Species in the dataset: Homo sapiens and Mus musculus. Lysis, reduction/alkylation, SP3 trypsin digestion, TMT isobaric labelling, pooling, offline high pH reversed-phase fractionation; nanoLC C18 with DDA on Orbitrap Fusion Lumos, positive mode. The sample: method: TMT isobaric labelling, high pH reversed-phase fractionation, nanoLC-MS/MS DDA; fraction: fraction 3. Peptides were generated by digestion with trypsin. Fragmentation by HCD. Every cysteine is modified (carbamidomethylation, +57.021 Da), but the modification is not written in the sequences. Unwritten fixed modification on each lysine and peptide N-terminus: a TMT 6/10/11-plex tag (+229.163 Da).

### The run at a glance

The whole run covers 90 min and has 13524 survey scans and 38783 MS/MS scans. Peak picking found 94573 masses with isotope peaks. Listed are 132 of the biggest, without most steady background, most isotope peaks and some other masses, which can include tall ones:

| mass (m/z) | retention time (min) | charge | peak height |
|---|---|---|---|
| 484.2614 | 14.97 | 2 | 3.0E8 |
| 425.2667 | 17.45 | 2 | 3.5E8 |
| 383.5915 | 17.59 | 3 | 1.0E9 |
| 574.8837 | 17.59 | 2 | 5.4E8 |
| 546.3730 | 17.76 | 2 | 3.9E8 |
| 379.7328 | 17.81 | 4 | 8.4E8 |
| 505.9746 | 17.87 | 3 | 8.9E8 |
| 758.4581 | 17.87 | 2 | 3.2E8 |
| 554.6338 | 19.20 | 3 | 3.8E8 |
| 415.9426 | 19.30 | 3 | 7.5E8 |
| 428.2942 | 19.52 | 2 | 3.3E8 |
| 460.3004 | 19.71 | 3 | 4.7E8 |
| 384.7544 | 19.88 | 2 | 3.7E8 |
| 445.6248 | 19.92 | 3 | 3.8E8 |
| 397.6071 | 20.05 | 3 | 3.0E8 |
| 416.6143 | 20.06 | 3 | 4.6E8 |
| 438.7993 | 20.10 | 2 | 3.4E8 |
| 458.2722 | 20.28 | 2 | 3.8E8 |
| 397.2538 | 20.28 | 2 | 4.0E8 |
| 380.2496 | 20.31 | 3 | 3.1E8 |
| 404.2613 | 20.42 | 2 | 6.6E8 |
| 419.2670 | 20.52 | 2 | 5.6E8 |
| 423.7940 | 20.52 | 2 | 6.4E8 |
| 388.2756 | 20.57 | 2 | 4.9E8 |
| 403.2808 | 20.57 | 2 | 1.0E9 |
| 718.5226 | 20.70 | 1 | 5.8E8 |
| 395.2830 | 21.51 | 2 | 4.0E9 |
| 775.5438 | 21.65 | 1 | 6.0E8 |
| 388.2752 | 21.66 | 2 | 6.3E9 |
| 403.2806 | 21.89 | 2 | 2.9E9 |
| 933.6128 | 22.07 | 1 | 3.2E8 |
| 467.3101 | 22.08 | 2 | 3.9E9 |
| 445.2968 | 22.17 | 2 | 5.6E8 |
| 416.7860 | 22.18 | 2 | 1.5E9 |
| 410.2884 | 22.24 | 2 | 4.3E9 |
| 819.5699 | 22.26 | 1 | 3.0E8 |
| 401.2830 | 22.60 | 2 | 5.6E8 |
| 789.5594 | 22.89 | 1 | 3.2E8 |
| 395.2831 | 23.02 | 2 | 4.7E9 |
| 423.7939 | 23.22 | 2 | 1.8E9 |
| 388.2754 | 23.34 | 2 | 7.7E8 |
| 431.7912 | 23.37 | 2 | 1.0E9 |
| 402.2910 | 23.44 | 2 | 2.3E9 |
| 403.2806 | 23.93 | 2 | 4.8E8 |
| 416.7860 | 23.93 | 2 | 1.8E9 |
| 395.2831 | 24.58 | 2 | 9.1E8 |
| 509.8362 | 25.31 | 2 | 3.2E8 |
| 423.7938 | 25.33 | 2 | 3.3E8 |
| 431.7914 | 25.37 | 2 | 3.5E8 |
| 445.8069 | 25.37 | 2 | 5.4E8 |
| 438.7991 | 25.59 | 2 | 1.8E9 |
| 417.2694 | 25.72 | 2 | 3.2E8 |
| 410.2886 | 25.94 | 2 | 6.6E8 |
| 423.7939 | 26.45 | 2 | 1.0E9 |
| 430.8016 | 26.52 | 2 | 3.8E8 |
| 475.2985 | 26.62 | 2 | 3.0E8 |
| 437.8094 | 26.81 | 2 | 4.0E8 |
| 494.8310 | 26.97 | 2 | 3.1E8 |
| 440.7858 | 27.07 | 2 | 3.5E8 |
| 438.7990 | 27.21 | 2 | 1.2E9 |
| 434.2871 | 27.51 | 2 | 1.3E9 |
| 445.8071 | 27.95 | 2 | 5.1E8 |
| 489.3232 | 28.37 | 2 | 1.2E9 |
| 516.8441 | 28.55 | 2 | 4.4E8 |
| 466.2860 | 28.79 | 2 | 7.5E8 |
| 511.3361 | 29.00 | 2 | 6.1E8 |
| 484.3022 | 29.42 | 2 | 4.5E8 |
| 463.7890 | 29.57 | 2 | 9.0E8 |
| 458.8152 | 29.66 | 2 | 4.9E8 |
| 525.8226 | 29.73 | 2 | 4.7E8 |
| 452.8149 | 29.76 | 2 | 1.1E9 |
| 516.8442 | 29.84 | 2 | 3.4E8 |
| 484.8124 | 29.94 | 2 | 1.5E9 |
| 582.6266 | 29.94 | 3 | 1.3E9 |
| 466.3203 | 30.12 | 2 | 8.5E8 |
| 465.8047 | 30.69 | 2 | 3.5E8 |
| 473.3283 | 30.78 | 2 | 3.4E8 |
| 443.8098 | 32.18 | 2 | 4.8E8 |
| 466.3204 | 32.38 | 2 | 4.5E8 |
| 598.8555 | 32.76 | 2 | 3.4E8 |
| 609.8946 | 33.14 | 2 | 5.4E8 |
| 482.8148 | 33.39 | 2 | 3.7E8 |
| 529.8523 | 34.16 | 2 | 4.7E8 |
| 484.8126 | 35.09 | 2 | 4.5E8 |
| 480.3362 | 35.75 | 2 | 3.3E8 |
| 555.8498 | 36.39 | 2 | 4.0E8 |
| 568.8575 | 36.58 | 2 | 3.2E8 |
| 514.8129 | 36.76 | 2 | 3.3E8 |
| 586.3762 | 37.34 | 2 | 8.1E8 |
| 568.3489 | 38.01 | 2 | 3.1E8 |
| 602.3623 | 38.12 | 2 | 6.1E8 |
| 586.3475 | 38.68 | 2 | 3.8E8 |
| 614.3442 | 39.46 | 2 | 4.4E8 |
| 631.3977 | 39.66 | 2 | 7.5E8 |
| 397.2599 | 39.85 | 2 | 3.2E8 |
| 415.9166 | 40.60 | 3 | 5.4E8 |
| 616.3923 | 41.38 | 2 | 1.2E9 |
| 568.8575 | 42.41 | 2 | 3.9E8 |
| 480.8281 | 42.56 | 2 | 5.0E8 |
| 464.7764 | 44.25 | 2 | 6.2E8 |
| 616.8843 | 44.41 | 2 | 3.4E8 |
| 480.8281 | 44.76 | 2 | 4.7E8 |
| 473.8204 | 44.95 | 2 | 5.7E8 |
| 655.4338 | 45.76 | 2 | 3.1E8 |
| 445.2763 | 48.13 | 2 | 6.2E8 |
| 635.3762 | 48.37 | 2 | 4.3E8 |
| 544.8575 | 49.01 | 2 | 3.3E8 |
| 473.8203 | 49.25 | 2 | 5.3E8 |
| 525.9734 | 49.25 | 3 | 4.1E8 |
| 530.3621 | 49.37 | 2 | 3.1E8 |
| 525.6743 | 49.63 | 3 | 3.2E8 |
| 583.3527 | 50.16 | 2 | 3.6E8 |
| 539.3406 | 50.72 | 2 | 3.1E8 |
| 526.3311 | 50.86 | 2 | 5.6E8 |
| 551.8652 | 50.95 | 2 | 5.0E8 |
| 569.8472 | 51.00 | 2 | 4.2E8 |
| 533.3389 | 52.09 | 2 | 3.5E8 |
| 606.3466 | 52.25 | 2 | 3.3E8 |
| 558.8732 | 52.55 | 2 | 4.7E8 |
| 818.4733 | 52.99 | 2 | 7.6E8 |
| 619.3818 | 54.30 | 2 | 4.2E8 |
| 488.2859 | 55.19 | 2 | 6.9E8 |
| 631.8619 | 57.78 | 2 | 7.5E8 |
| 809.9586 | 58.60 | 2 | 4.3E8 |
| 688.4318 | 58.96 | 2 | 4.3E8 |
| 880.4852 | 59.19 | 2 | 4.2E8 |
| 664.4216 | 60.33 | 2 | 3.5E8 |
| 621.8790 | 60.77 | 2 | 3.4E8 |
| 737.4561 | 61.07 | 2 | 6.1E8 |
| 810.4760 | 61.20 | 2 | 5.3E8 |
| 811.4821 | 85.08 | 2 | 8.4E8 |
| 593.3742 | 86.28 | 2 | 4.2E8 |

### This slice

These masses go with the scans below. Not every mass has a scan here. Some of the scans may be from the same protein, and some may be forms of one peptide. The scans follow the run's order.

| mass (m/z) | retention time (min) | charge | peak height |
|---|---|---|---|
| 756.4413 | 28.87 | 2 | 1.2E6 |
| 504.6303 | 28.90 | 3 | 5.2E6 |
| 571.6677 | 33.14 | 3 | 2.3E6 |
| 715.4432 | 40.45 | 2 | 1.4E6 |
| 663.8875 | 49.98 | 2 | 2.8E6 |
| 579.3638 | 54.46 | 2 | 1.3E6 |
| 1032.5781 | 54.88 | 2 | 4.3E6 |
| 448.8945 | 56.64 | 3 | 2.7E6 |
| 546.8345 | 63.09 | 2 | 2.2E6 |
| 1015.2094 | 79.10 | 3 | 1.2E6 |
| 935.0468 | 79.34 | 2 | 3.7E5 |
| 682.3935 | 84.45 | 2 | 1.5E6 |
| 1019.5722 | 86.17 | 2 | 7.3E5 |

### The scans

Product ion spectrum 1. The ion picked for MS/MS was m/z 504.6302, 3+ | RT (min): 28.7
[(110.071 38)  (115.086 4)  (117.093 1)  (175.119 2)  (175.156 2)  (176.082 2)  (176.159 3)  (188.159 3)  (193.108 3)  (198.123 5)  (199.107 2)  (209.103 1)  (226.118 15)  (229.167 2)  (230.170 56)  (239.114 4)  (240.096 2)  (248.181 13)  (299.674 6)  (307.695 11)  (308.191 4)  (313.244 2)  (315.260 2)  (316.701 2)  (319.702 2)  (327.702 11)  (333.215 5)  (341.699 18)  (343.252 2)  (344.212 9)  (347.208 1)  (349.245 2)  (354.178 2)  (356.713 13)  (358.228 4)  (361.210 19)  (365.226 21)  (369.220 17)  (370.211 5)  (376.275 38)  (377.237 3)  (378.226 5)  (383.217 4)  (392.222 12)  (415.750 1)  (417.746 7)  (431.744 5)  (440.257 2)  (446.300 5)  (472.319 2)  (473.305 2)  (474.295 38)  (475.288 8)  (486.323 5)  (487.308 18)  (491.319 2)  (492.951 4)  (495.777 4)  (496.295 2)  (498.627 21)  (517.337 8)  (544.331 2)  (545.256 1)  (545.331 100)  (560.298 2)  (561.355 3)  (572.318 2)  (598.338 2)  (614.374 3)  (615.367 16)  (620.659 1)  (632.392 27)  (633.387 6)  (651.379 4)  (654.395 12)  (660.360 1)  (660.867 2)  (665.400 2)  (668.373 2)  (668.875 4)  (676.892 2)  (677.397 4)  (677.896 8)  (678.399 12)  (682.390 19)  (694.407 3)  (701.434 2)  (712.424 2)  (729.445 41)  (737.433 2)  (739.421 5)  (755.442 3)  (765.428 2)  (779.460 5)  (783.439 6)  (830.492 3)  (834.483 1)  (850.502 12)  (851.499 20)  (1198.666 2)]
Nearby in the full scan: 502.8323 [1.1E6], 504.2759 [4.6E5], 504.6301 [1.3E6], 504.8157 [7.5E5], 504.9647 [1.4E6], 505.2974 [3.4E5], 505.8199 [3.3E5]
Best hit: MLAHTPQQK, probability 99%
Source protein: CCR4-NOT transcription complex subunit 1 (Cnot1, Q6ZQ08)
Peak assignments: 110.071 (imm H) | 198.123 (int. PQ-28) | 199.107 (int. TP) | 209.103 (int. AH) | 226.118 (int. PQ) | 230.170 (whole tag) | 239.114 (int. HT) | 316.701 (y3^2) | 333.215 (a1) | 341.699 (b4^2) | 354.178 (int. PQQ) | 356.713 (y4-17^2) | 361.210 (b1) | 365.226 (y4^2) | 376.275 (y1) | 383.217 (b5-18^2) | 392.222 (b5^2) | 415.750 (y5^2) | 431.744 (b6-18^2) | 446.300 (a2) | 474.295 (b2) | 486.323 (y2-18) | 487.308 (y2-17) | 495.777 (b7-18^2) | 498.627 (p-18^3) | 517.337 (a3) | 545.331 (b3) | 560.298 (b8-17^2) | 615.367 (y3-17) | 632.392 (y3) | 654.395 (a4) | 682.390 (b4) | 712.424 (y4-17) | 729.445 (y4) | 755.442 (a5) | 765.428 (b5-18) | 783.439 (b5) | 830.492 (y5)

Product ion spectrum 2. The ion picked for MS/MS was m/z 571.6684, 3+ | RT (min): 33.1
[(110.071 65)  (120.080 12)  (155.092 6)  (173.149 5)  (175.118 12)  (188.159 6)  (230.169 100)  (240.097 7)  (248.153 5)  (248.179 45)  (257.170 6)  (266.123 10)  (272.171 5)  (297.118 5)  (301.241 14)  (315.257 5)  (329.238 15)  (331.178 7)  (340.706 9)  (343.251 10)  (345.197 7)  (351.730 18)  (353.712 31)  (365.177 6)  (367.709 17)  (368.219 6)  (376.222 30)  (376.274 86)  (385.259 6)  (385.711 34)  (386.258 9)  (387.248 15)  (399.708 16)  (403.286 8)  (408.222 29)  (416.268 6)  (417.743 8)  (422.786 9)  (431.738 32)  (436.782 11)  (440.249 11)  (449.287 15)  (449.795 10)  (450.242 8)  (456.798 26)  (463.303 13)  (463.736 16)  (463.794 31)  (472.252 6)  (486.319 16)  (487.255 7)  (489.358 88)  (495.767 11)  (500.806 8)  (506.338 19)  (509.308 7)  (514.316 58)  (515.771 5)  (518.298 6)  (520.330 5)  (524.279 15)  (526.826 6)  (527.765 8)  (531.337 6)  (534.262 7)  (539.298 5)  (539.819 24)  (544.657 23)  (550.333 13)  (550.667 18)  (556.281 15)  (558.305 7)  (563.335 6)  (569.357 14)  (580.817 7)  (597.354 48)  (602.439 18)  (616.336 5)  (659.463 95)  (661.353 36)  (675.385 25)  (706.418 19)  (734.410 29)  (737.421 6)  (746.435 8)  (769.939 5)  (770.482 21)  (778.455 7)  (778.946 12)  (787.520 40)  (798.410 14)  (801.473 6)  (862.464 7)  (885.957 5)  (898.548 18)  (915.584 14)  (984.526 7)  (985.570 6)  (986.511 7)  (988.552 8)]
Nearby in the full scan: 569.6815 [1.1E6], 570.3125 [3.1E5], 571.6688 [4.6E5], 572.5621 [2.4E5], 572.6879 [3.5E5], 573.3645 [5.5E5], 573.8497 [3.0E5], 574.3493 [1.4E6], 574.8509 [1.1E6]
Best hit: VGQM(+15.99)HQQGILK, probability 99%
Source protein: CCR4-NOT transcription complex subunit 1 (Cnot1, Q6ZQ08)
Peak assignments: 110.071 (imm H) | 230.169 (whole tag) | 301.241 (a1) | 329.238 (b1) | 376.274 (y1) | 386.258 (b2) | 399.708 (b5^2) | 463.736 (b6^2) | 486.319 (a3) | 489.358 (y2) | 514.316 (b3) | 526.826 (y7^2) | 527.765 (b7^2) | 550.333 (p-64^3) | 550.667 (p-64^3 isotope) | 556.281 (b8^2) | 597.354 (b4-64) | 602.439 (y3) | 659.463 (y4) | 661.353 (b4) | 734.410 (b5-64) | 787.520 (y5) | 798.410 (b5) | 862.464 (b6-64) | 898.548 (y6-17) | 915.584 (y6)

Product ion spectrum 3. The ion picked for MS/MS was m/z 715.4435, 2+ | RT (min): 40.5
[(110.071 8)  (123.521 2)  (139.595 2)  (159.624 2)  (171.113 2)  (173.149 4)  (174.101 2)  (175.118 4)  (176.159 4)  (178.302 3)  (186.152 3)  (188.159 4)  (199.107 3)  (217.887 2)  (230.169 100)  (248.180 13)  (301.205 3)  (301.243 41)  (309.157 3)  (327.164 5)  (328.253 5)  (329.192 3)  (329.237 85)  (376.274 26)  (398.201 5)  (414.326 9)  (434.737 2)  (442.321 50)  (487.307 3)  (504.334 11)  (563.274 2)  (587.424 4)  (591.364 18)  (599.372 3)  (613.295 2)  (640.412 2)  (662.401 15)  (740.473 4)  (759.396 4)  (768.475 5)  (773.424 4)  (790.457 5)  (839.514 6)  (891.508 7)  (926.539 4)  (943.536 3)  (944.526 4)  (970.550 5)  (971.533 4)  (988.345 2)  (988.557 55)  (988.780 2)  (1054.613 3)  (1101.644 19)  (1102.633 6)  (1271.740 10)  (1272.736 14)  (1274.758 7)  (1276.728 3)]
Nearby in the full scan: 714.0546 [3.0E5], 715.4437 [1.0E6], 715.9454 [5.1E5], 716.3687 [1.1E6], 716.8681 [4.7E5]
Best hit: VLPTQASQK, probability 99%
Source protein: 3'-5' RNA helicase YTHDC2 (Ythdc2, B2RR83)
Peak assignments: 171.113 (int. PT-28) | 199.107 (int. PT) | 230.169 (whole tag) | 301.243 (a1) | 327.164 (int. PTQ) | 329.237 (b1) | 376.274 (y1) | 398.201 (int. PTQA) | 414.326 (a2) | 442.321 (b2) | 487.307 (y2-17) | 504.334 (y2) | 591.364 (y3) | 613.295 (int. PTQASQ) | 640.412 (b4) | 662.401 (y4) | 768.475 (b5) | 773.424 (y5-17) | 790.457 (y5) | 839.514 (b6) | 891.508 (y6) | 926.539 (b7) | 970.550 (y7-18) | 971.533 (y7-17) | 988.557 (y7) | 1054.613 (b8) | 1101.644 (y8)

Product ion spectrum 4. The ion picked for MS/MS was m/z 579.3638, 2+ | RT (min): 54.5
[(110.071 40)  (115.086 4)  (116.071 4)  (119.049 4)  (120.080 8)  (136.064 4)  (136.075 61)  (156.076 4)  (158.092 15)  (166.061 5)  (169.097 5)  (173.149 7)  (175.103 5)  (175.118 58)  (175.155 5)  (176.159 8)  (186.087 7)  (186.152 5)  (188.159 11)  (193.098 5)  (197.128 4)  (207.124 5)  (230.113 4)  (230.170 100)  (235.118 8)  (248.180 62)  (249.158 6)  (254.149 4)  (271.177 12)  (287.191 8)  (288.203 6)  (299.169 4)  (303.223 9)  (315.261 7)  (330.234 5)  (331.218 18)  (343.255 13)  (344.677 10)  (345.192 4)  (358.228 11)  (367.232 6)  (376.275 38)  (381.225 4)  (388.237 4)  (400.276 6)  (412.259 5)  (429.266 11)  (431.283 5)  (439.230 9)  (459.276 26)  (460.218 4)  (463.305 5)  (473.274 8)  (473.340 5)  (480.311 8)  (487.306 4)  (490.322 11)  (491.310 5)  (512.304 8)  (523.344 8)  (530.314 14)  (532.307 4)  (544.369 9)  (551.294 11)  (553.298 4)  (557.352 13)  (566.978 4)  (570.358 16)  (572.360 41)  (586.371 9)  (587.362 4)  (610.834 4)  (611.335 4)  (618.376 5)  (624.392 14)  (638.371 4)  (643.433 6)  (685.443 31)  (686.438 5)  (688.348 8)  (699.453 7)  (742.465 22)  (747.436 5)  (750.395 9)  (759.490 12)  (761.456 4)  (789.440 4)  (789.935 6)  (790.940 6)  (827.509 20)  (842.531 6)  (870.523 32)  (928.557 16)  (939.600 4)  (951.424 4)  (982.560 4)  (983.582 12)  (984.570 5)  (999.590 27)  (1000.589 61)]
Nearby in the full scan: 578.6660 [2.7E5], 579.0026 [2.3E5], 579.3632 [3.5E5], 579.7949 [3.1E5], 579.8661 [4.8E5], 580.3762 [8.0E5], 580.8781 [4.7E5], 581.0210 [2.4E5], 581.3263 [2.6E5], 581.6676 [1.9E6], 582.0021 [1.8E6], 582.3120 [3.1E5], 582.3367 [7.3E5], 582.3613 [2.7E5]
Best hit: TQLLGQLR, probability 99%
Source protein: 3'-5' RNA helicase YTHDC2 (Ythdc2, B2RR83)
Peak assignments: 158.092 (y1-17) | 175.118 (y1) | 230.170 (whole tag) | 271.177 (y2-17) | 288.203 (y2) | 299.169 (int. LGQ) | 303.223 (a1) | 331.218 (b1) | 431.283 (a2) | 459.276 (b2) | 544.369 (a3) | 570.358 (p-18^2) | 572.360 (b3) | 586.371 (y5) | 685.443 (b4) | 699.453 (y6) | 742.465 (b5) | 827.509 (y7) | 842.531 (a6) | 870.523 (b6)

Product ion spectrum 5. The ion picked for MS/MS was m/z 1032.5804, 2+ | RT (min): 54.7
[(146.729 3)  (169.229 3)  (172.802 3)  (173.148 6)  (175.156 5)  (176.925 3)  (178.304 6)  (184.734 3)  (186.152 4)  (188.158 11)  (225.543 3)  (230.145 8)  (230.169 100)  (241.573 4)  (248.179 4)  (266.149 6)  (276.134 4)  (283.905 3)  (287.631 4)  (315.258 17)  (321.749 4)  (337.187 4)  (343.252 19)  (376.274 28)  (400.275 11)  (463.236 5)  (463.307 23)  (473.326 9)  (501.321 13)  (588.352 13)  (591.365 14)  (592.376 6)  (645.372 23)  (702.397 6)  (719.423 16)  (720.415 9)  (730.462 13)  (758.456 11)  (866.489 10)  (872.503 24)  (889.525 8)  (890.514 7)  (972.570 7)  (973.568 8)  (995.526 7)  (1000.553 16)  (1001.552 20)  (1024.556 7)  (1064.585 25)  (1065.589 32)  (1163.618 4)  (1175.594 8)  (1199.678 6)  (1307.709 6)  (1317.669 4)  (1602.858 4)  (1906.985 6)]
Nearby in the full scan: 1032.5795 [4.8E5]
Best hit: LGTSGLNQPTFQQSK, probability 99%
Source protein: CCR4-NOT transcription complex subunit 1 (Cnot1, Q6ZQ08)
Peak assignments: 230.169 (whole tag) | 276.134 (int. FQ) | 315.258 (a1) | 343.252 (b1) | 376.274 (y1) | 400.275 (b2) | 463.307 (y2) | 473.326 (a3) | 501.321 (b3) | 588.352 (b4) | 591.365 (y3) | 645.372 (b5) | 702.397 (y4-17) | 719.423 (y4) | 730.462 (a6) | 758.456 (b6) | 866.489 (y5) | 872.503 (b7) | 1000.553 (b8) | 1001.552 (b8 isotope) | 1064.585 (y7) | 1065.589 (y7 isotope)

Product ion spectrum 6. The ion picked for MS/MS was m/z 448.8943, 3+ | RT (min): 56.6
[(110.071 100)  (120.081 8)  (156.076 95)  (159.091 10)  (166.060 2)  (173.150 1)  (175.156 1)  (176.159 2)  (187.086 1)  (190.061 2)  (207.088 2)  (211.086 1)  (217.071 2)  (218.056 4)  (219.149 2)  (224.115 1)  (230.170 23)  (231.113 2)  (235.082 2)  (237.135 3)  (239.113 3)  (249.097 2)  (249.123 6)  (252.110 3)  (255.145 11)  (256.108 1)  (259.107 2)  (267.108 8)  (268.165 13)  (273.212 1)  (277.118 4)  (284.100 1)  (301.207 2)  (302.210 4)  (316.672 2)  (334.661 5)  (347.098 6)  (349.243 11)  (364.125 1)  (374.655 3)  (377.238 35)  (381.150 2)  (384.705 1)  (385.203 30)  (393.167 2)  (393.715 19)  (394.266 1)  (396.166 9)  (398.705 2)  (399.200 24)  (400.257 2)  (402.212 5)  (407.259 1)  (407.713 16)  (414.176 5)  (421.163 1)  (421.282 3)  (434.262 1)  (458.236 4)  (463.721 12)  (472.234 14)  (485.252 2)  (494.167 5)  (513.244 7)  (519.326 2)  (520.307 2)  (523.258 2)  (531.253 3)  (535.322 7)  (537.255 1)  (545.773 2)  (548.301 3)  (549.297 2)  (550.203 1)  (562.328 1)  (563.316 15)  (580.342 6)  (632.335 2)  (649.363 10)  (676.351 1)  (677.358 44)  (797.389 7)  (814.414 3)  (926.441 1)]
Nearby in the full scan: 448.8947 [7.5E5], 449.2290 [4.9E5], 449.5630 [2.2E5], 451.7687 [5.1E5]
Best hit: FWNHEFVH, probability 99%
Source protein: CCR4-NOT transcription complex subunit 1 (Cnot1, Q6ZQ08)
Peak assignments: 110.071 (imm H) | 120.081 (imm F) | 156.076 (y1) | 159.091 (imm W) | 224.115 (int. NH-28) | 230.170 (whole tag) | 237.135 (y2-18) | 239.113 (int. HE-28) | 249.097 (int. HE-18) | 249.123 (int. EF-28) | 252.110 (int. NH) | 255.145 (y2) | 259.107 (int. EF-18) | 267.108 (int. HE) | 277.118 (int. EF) | 334.661 (y5^2) | 349.243 (a1) | 377.238 (b1) | 381.150 (int. NHE) | 396.166 (int. HEF-18) | 398.705 (b4-18^2) | 399.200 (b4-17^2) | 402.212 (y3) | 407.713 (b4^2) | 414.176 (int. HEF) | 463.721 (b5-17^2) | 472.234 (b5^2) | 513.244 (y4-18) | 531.253 (y4) | 535.322 (a2) | 537.255 (b6-17^2) | 545.773 (b6^2) | 563.316 (b2) | 649.363 (a3) | 677.358 (b3) | 797.389 (b4-17) | 814.414 (b4) | 926.441 (b5-17)

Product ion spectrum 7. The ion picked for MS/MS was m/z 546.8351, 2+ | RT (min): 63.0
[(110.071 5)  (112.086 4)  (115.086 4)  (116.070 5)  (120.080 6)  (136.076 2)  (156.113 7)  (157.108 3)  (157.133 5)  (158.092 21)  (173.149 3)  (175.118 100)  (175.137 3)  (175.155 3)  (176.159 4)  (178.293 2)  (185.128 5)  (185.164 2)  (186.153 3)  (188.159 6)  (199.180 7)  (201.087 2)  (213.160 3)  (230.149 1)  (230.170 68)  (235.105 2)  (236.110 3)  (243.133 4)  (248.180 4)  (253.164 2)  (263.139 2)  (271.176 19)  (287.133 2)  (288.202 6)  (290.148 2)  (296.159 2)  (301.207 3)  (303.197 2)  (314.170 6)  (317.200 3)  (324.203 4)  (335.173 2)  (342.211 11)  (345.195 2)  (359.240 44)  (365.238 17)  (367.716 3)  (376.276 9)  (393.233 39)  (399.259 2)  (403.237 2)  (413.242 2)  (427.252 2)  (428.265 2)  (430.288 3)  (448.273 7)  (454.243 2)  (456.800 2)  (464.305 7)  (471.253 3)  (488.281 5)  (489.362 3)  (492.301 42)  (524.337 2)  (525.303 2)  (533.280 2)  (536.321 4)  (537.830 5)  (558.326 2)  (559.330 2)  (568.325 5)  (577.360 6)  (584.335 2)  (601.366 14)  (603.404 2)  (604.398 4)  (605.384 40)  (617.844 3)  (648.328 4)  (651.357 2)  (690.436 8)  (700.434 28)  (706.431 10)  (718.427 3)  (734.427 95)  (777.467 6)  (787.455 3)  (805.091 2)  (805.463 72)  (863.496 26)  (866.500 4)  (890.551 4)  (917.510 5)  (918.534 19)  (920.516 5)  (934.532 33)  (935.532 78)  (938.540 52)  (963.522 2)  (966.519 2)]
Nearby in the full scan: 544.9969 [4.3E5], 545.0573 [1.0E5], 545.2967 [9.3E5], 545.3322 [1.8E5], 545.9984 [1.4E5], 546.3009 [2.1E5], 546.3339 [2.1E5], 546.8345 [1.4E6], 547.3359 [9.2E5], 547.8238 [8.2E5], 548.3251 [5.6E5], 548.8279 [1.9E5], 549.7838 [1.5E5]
Best hit: YVLEALR, probability 99%
Source protein: CCR4-NOT transcription complex subunit 1 (Cnot1, Q6ZQ08)
Peak assignments: 112.086 (imm R-17) | 136.076 (imm Y) | 157.108 (y1-18) | 157.133 (int. AL-28) | 158.092 (y1-17) | 175.118 (y1) | 185.128 (int. AL) | 185.164 (int. VL-28) | 201.087 (int. EA) | 213.160 (int. VL) | 230.170 (whole tag) | 243.133 (int. LE) | 271.176 (y2-17) | 288.202 (y2) | 296.159 (int. LEA-18) | 314.170 (int. LEA) | 342.211 (y3-17) | 359.240 (y3) | 365.238 (a1) | 393.233 (b1) | 413.242 (int. VLEA) | 427.252 (int. LEAL) | 464.305 (a2) | 471.253 (y4-17) | 488.281 (y4) | 492.301 (b2) | 537.830 (p-18^2) | 584.335 (y5-17) | 601.366 (y5) | 605.384 (b3) | 700.434 (y6) | 706.431 (a4) | 734.427 (b4) | 777.467 (a5) | 787.455 (b5-18) | 805.463 (b5)

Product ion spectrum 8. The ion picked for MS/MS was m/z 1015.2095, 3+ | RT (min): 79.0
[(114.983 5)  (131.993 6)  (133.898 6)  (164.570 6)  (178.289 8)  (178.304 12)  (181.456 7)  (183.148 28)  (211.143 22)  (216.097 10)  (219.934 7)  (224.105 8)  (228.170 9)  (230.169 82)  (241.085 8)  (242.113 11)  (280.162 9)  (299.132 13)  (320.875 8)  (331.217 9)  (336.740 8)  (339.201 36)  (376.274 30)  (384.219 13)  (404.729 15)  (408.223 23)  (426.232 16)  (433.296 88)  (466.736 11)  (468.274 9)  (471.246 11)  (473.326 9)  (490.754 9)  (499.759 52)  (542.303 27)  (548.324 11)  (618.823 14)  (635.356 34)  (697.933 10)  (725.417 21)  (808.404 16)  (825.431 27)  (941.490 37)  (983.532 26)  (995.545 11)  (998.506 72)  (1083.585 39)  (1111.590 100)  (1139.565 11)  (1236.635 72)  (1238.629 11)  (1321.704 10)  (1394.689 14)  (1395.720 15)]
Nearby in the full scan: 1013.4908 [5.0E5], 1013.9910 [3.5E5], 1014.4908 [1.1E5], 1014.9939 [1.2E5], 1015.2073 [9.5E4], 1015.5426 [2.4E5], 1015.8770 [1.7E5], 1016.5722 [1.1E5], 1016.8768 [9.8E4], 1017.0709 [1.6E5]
Best hit: THSGLTDGIPLQSISAPGSGIW(+3.99)SDGK, probability 90%
Source protein: CCR4-NOT transcription complex subunit 1 (Cnot1, Q6ZQ08)
Peak assignments: 183.148 (int. IP-28) | 211.143 (int. IP) | 216.097 (int. QS) | 224.105 (int. PGS-18) | 230.169 (whole tag) | 242.113 (int. PGS) | 299.132 (int. PGSG) | 331.217 (b1) | 339.201 (int. PLQ) | 376.274 (y1) | 404.729 (b6-18^2) | 426.232 (int. PLQS) | 433.296 (y2) | 468.274 (b2) | 471.246 (b7^2) | 490.754 (b8-18^2) | 499.759 (b8^2) | 548.324 (y3) | 618.823 (y10^2) | 635.356 (y4) | 725.417 (b5) | 808.404 (y5-17) | 825.431 (y5) | 941.490 (b7) | 995.545 (y7) | 998.506 (b8) | 1111.590 (b9) | 1236.635 (y10) | 1394.689 (y12)

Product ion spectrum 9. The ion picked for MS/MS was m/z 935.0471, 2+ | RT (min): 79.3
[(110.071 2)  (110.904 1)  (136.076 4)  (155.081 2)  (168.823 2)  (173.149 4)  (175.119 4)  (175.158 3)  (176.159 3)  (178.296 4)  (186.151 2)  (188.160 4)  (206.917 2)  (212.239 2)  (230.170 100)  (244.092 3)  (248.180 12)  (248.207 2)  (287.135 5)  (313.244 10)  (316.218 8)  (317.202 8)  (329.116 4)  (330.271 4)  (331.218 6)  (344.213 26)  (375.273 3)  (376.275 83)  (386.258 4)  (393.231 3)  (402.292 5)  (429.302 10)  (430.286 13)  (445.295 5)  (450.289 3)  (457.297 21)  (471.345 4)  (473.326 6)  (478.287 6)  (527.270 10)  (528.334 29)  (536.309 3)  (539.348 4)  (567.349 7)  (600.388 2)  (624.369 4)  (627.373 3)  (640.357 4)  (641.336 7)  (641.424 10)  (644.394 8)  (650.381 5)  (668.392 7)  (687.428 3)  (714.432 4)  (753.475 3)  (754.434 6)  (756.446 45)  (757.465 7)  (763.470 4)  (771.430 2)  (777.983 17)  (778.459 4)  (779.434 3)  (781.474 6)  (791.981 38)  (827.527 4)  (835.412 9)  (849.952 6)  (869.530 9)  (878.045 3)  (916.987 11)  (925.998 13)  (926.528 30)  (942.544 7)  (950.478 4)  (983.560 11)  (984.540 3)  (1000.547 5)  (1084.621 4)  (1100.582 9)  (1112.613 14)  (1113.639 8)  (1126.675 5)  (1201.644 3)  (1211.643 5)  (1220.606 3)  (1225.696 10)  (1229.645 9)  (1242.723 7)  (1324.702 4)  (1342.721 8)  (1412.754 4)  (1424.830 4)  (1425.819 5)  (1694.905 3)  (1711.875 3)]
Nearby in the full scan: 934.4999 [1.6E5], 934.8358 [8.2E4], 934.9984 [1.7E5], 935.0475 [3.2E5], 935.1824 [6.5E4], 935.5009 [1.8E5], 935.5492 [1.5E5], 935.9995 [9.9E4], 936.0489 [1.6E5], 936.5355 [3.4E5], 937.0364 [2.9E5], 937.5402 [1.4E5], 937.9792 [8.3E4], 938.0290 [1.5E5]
Best hit: NLALDINELKPGN, probability 99%
Source protein: CCR4-NOT transcription complex subunit 1 (Cnot1, Q6ZQ08)
Peak assignments: 230.170 (whole tag) | 287.135 (y3) | 316.218 (a1) | 344.213 (b1) | 429.302 (a2) | 457.297 (b2) | 528.334 (b3) | 600.388 (int. ELK) | 627.373 (y4-17) | 641.424 (b4) | 644.394 (y4) | 714.432 (int. NELK) | 754.434 (y12-18^2) | 756.446 (b5) | 791.981 (b10^2) | 869.530 (b6) | 926.528 (p-17^2) | 1084.621 (a8) | 1112.613 (b8) | 1113.639 (y8) | 1211.643 (y9-17) | 1225.696 (b9)

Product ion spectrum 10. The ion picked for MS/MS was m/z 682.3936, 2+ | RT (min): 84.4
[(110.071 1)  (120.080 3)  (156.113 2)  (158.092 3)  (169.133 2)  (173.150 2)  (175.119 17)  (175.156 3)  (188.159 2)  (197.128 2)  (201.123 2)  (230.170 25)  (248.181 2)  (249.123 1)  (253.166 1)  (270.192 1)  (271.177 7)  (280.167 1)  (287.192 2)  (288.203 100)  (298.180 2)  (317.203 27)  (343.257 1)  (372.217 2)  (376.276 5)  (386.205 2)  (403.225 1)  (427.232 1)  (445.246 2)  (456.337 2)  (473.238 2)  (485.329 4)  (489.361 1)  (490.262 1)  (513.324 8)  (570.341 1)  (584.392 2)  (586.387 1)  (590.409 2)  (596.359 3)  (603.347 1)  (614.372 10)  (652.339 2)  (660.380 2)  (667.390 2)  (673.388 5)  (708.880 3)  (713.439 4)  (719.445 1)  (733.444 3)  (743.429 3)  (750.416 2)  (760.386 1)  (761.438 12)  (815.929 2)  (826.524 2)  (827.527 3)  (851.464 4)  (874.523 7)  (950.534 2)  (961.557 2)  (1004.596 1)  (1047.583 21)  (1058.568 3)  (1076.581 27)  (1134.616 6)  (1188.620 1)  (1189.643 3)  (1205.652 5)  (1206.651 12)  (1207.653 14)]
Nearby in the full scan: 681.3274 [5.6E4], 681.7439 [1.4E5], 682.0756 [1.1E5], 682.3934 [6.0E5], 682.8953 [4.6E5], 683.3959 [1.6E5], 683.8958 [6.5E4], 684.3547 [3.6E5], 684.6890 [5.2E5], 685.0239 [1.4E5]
Best hit: SPVTFLSDLR, probability 99%
Source protein: CCR4-NOT transcription complex subunit 1 (Cnot1, Q6ZQ08)
Peak assignments: 120.080 (imm F) | 158.092 (y1-17) | 169.133 (int. PV-28) | 175.119 (y1) | 197.128 (int. PV) | 201.123 (int. VT) | 230.170 (whole tag) | 249.123 (int. TF) | 270.192 (y2-18) | 271.177 (y2-17) | 288.203 (y2) | 317.203 (b1) | 386.205 (y3-17) | 445.246 (int. PVTF) | 473.238 (y4-17) | 485.329 (a3) | 490.262 (y4) | 513.324 (b3) | 596.359 (b4-18) | 603.347 (y5) | 614.372 (b4) | 673.388 (p-18^2) | 733.444 (a5) | 743.429 (b5-18) | 750.416 (y6) | 761.438 (b5) | 851.464 (y7) | 874.523 (b6) | 950.534 (y8) | 961.557 (b7) | 1047.583 (y9) | 1058.568 (b8-18) | 1076.581 (b8)

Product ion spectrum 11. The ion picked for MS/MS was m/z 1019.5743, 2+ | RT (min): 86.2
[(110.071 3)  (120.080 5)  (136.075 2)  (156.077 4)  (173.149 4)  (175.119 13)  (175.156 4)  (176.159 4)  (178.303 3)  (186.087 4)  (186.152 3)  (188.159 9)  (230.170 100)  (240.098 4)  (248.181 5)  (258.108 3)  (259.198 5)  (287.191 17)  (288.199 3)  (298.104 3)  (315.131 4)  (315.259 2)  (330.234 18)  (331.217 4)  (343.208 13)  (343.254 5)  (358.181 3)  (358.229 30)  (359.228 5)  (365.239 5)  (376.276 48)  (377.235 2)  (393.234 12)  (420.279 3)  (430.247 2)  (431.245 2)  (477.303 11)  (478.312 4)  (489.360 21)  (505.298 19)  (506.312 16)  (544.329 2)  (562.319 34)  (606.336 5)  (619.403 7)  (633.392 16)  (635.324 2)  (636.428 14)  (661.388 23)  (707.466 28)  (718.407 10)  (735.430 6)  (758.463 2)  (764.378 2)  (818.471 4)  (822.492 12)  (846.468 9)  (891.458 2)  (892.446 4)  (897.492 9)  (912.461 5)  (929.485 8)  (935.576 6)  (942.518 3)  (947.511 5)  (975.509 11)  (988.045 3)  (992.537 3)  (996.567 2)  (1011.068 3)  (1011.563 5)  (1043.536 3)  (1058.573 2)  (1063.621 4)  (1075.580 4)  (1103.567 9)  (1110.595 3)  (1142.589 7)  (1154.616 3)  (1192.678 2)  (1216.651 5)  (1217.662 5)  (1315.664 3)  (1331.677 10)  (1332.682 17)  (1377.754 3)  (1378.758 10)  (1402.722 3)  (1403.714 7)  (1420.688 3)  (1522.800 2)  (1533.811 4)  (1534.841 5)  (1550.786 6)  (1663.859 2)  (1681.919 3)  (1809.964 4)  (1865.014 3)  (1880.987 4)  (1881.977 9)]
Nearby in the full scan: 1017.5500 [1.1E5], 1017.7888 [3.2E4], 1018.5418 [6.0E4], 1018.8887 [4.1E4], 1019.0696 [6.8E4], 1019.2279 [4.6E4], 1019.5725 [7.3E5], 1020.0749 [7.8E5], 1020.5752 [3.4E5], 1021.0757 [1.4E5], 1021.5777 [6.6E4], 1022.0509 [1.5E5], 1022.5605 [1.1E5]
Best hit: GAFGVGQEQIDAFLK, probability 99%
Source protein: CCR4-NOT transcription complex subunit 1 (Cnot1, Q6ZQ08)
Peak assignments: 120.080 (imm F) | 186.087 (int. GQ) | 230.170 (whole tag) | 240.098 (int. QE-18) | 258.108 (int. QE) | 259.198 (a1) | 287.191 (b1) | 315.131 (int. GQE) | 330.234 (a2) | 358.229 (b2) | 376.276 (y1) | 477.303 (a3) | 489.360 (y2) | 505.298 (b3) | 562.319 (b4) | 619.403 (y3-17) | 633.392 (a5) | 636.428 (y3) | 661.388 (b5) | 707.466 (y4) | 718.407 (b6) | 818.471 (a7) | 822.492 (y5) | 846.468 (b7) | 935.576 (y6) | 947.511 (a8) | 975.509 (b8) | 1075.580 (a9) | 1103.567 (b9) | 1192.678 (y8) | 1216.651 (b10) | 1217.662 (b10 isotope) | 1331.677 (b11) | 1332.682 (b11 isotope) | 1377.754 (y10) | 1402.722 (b12)
Looks chimeric with: YLLYDVNPPEGFNLR, charge 2, m/z 1020.05; its peaks: 175.119 (y1) | 606.336 (y5) | 897.492 (b5) | 929.485 (y8) | 1142.589 (y10) | 1420.688 (y12)

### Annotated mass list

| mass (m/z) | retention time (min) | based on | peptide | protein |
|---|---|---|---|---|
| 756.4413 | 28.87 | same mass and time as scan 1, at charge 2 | MLAHTPQQK | Cnot1 |
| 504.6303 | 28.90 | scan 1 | MLAHTPQQK | Cnot1 |
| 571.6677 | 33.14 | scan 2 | VGQM(+15.99)HQQGILK | Cnot1 |
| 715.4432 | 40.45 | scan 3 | VLPTQASQK | Ythdc2 |
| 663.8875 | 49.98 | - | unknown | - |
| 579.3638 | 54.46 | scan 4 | TQLLGQLR | Ythdc2 |
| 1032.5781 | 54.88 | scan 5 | LGTSGLNQPTFQQSK | Cnot1 |
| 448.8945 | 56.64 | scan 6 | FWNHEFVH | Cnot1 |
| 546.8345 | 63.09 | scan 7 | YVLEALR | Cnot1 |
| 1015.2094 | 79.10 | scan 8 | THSGLTDGIPLQSISAPGSGIW(+3.99)SDGK | Cnot1 |
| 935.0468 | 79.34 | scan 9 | NLALDINELKPGN | Cnot1 |
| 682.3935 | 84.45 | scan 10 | SPVTFLSDLR | Cnot1 |
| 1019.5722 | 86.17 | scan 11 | GAFGVGQEQIDAFLK | Cnot1 |

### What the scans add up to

- Scans 1, 2, 5, 6, 7, 8, 9, 10 and 11: 9 peptides of CCR4-NOT transcription complex subunit 1 (Cnot1, Q6ZQ08). These scans cover residues 194-208, 300-325, 808-822, 936-942, 1288-1300, 1879-1889, 2050-2058, 2187-2196 and 2336-2343 of its 2375 residues.
- Scans 3 and 4: 2 peptides of 3'-5' RNA helicase YTHDC2 (Ythdc2, B2RR83). These scans cover residues 886-894 and 953-960 of its 1445 residues.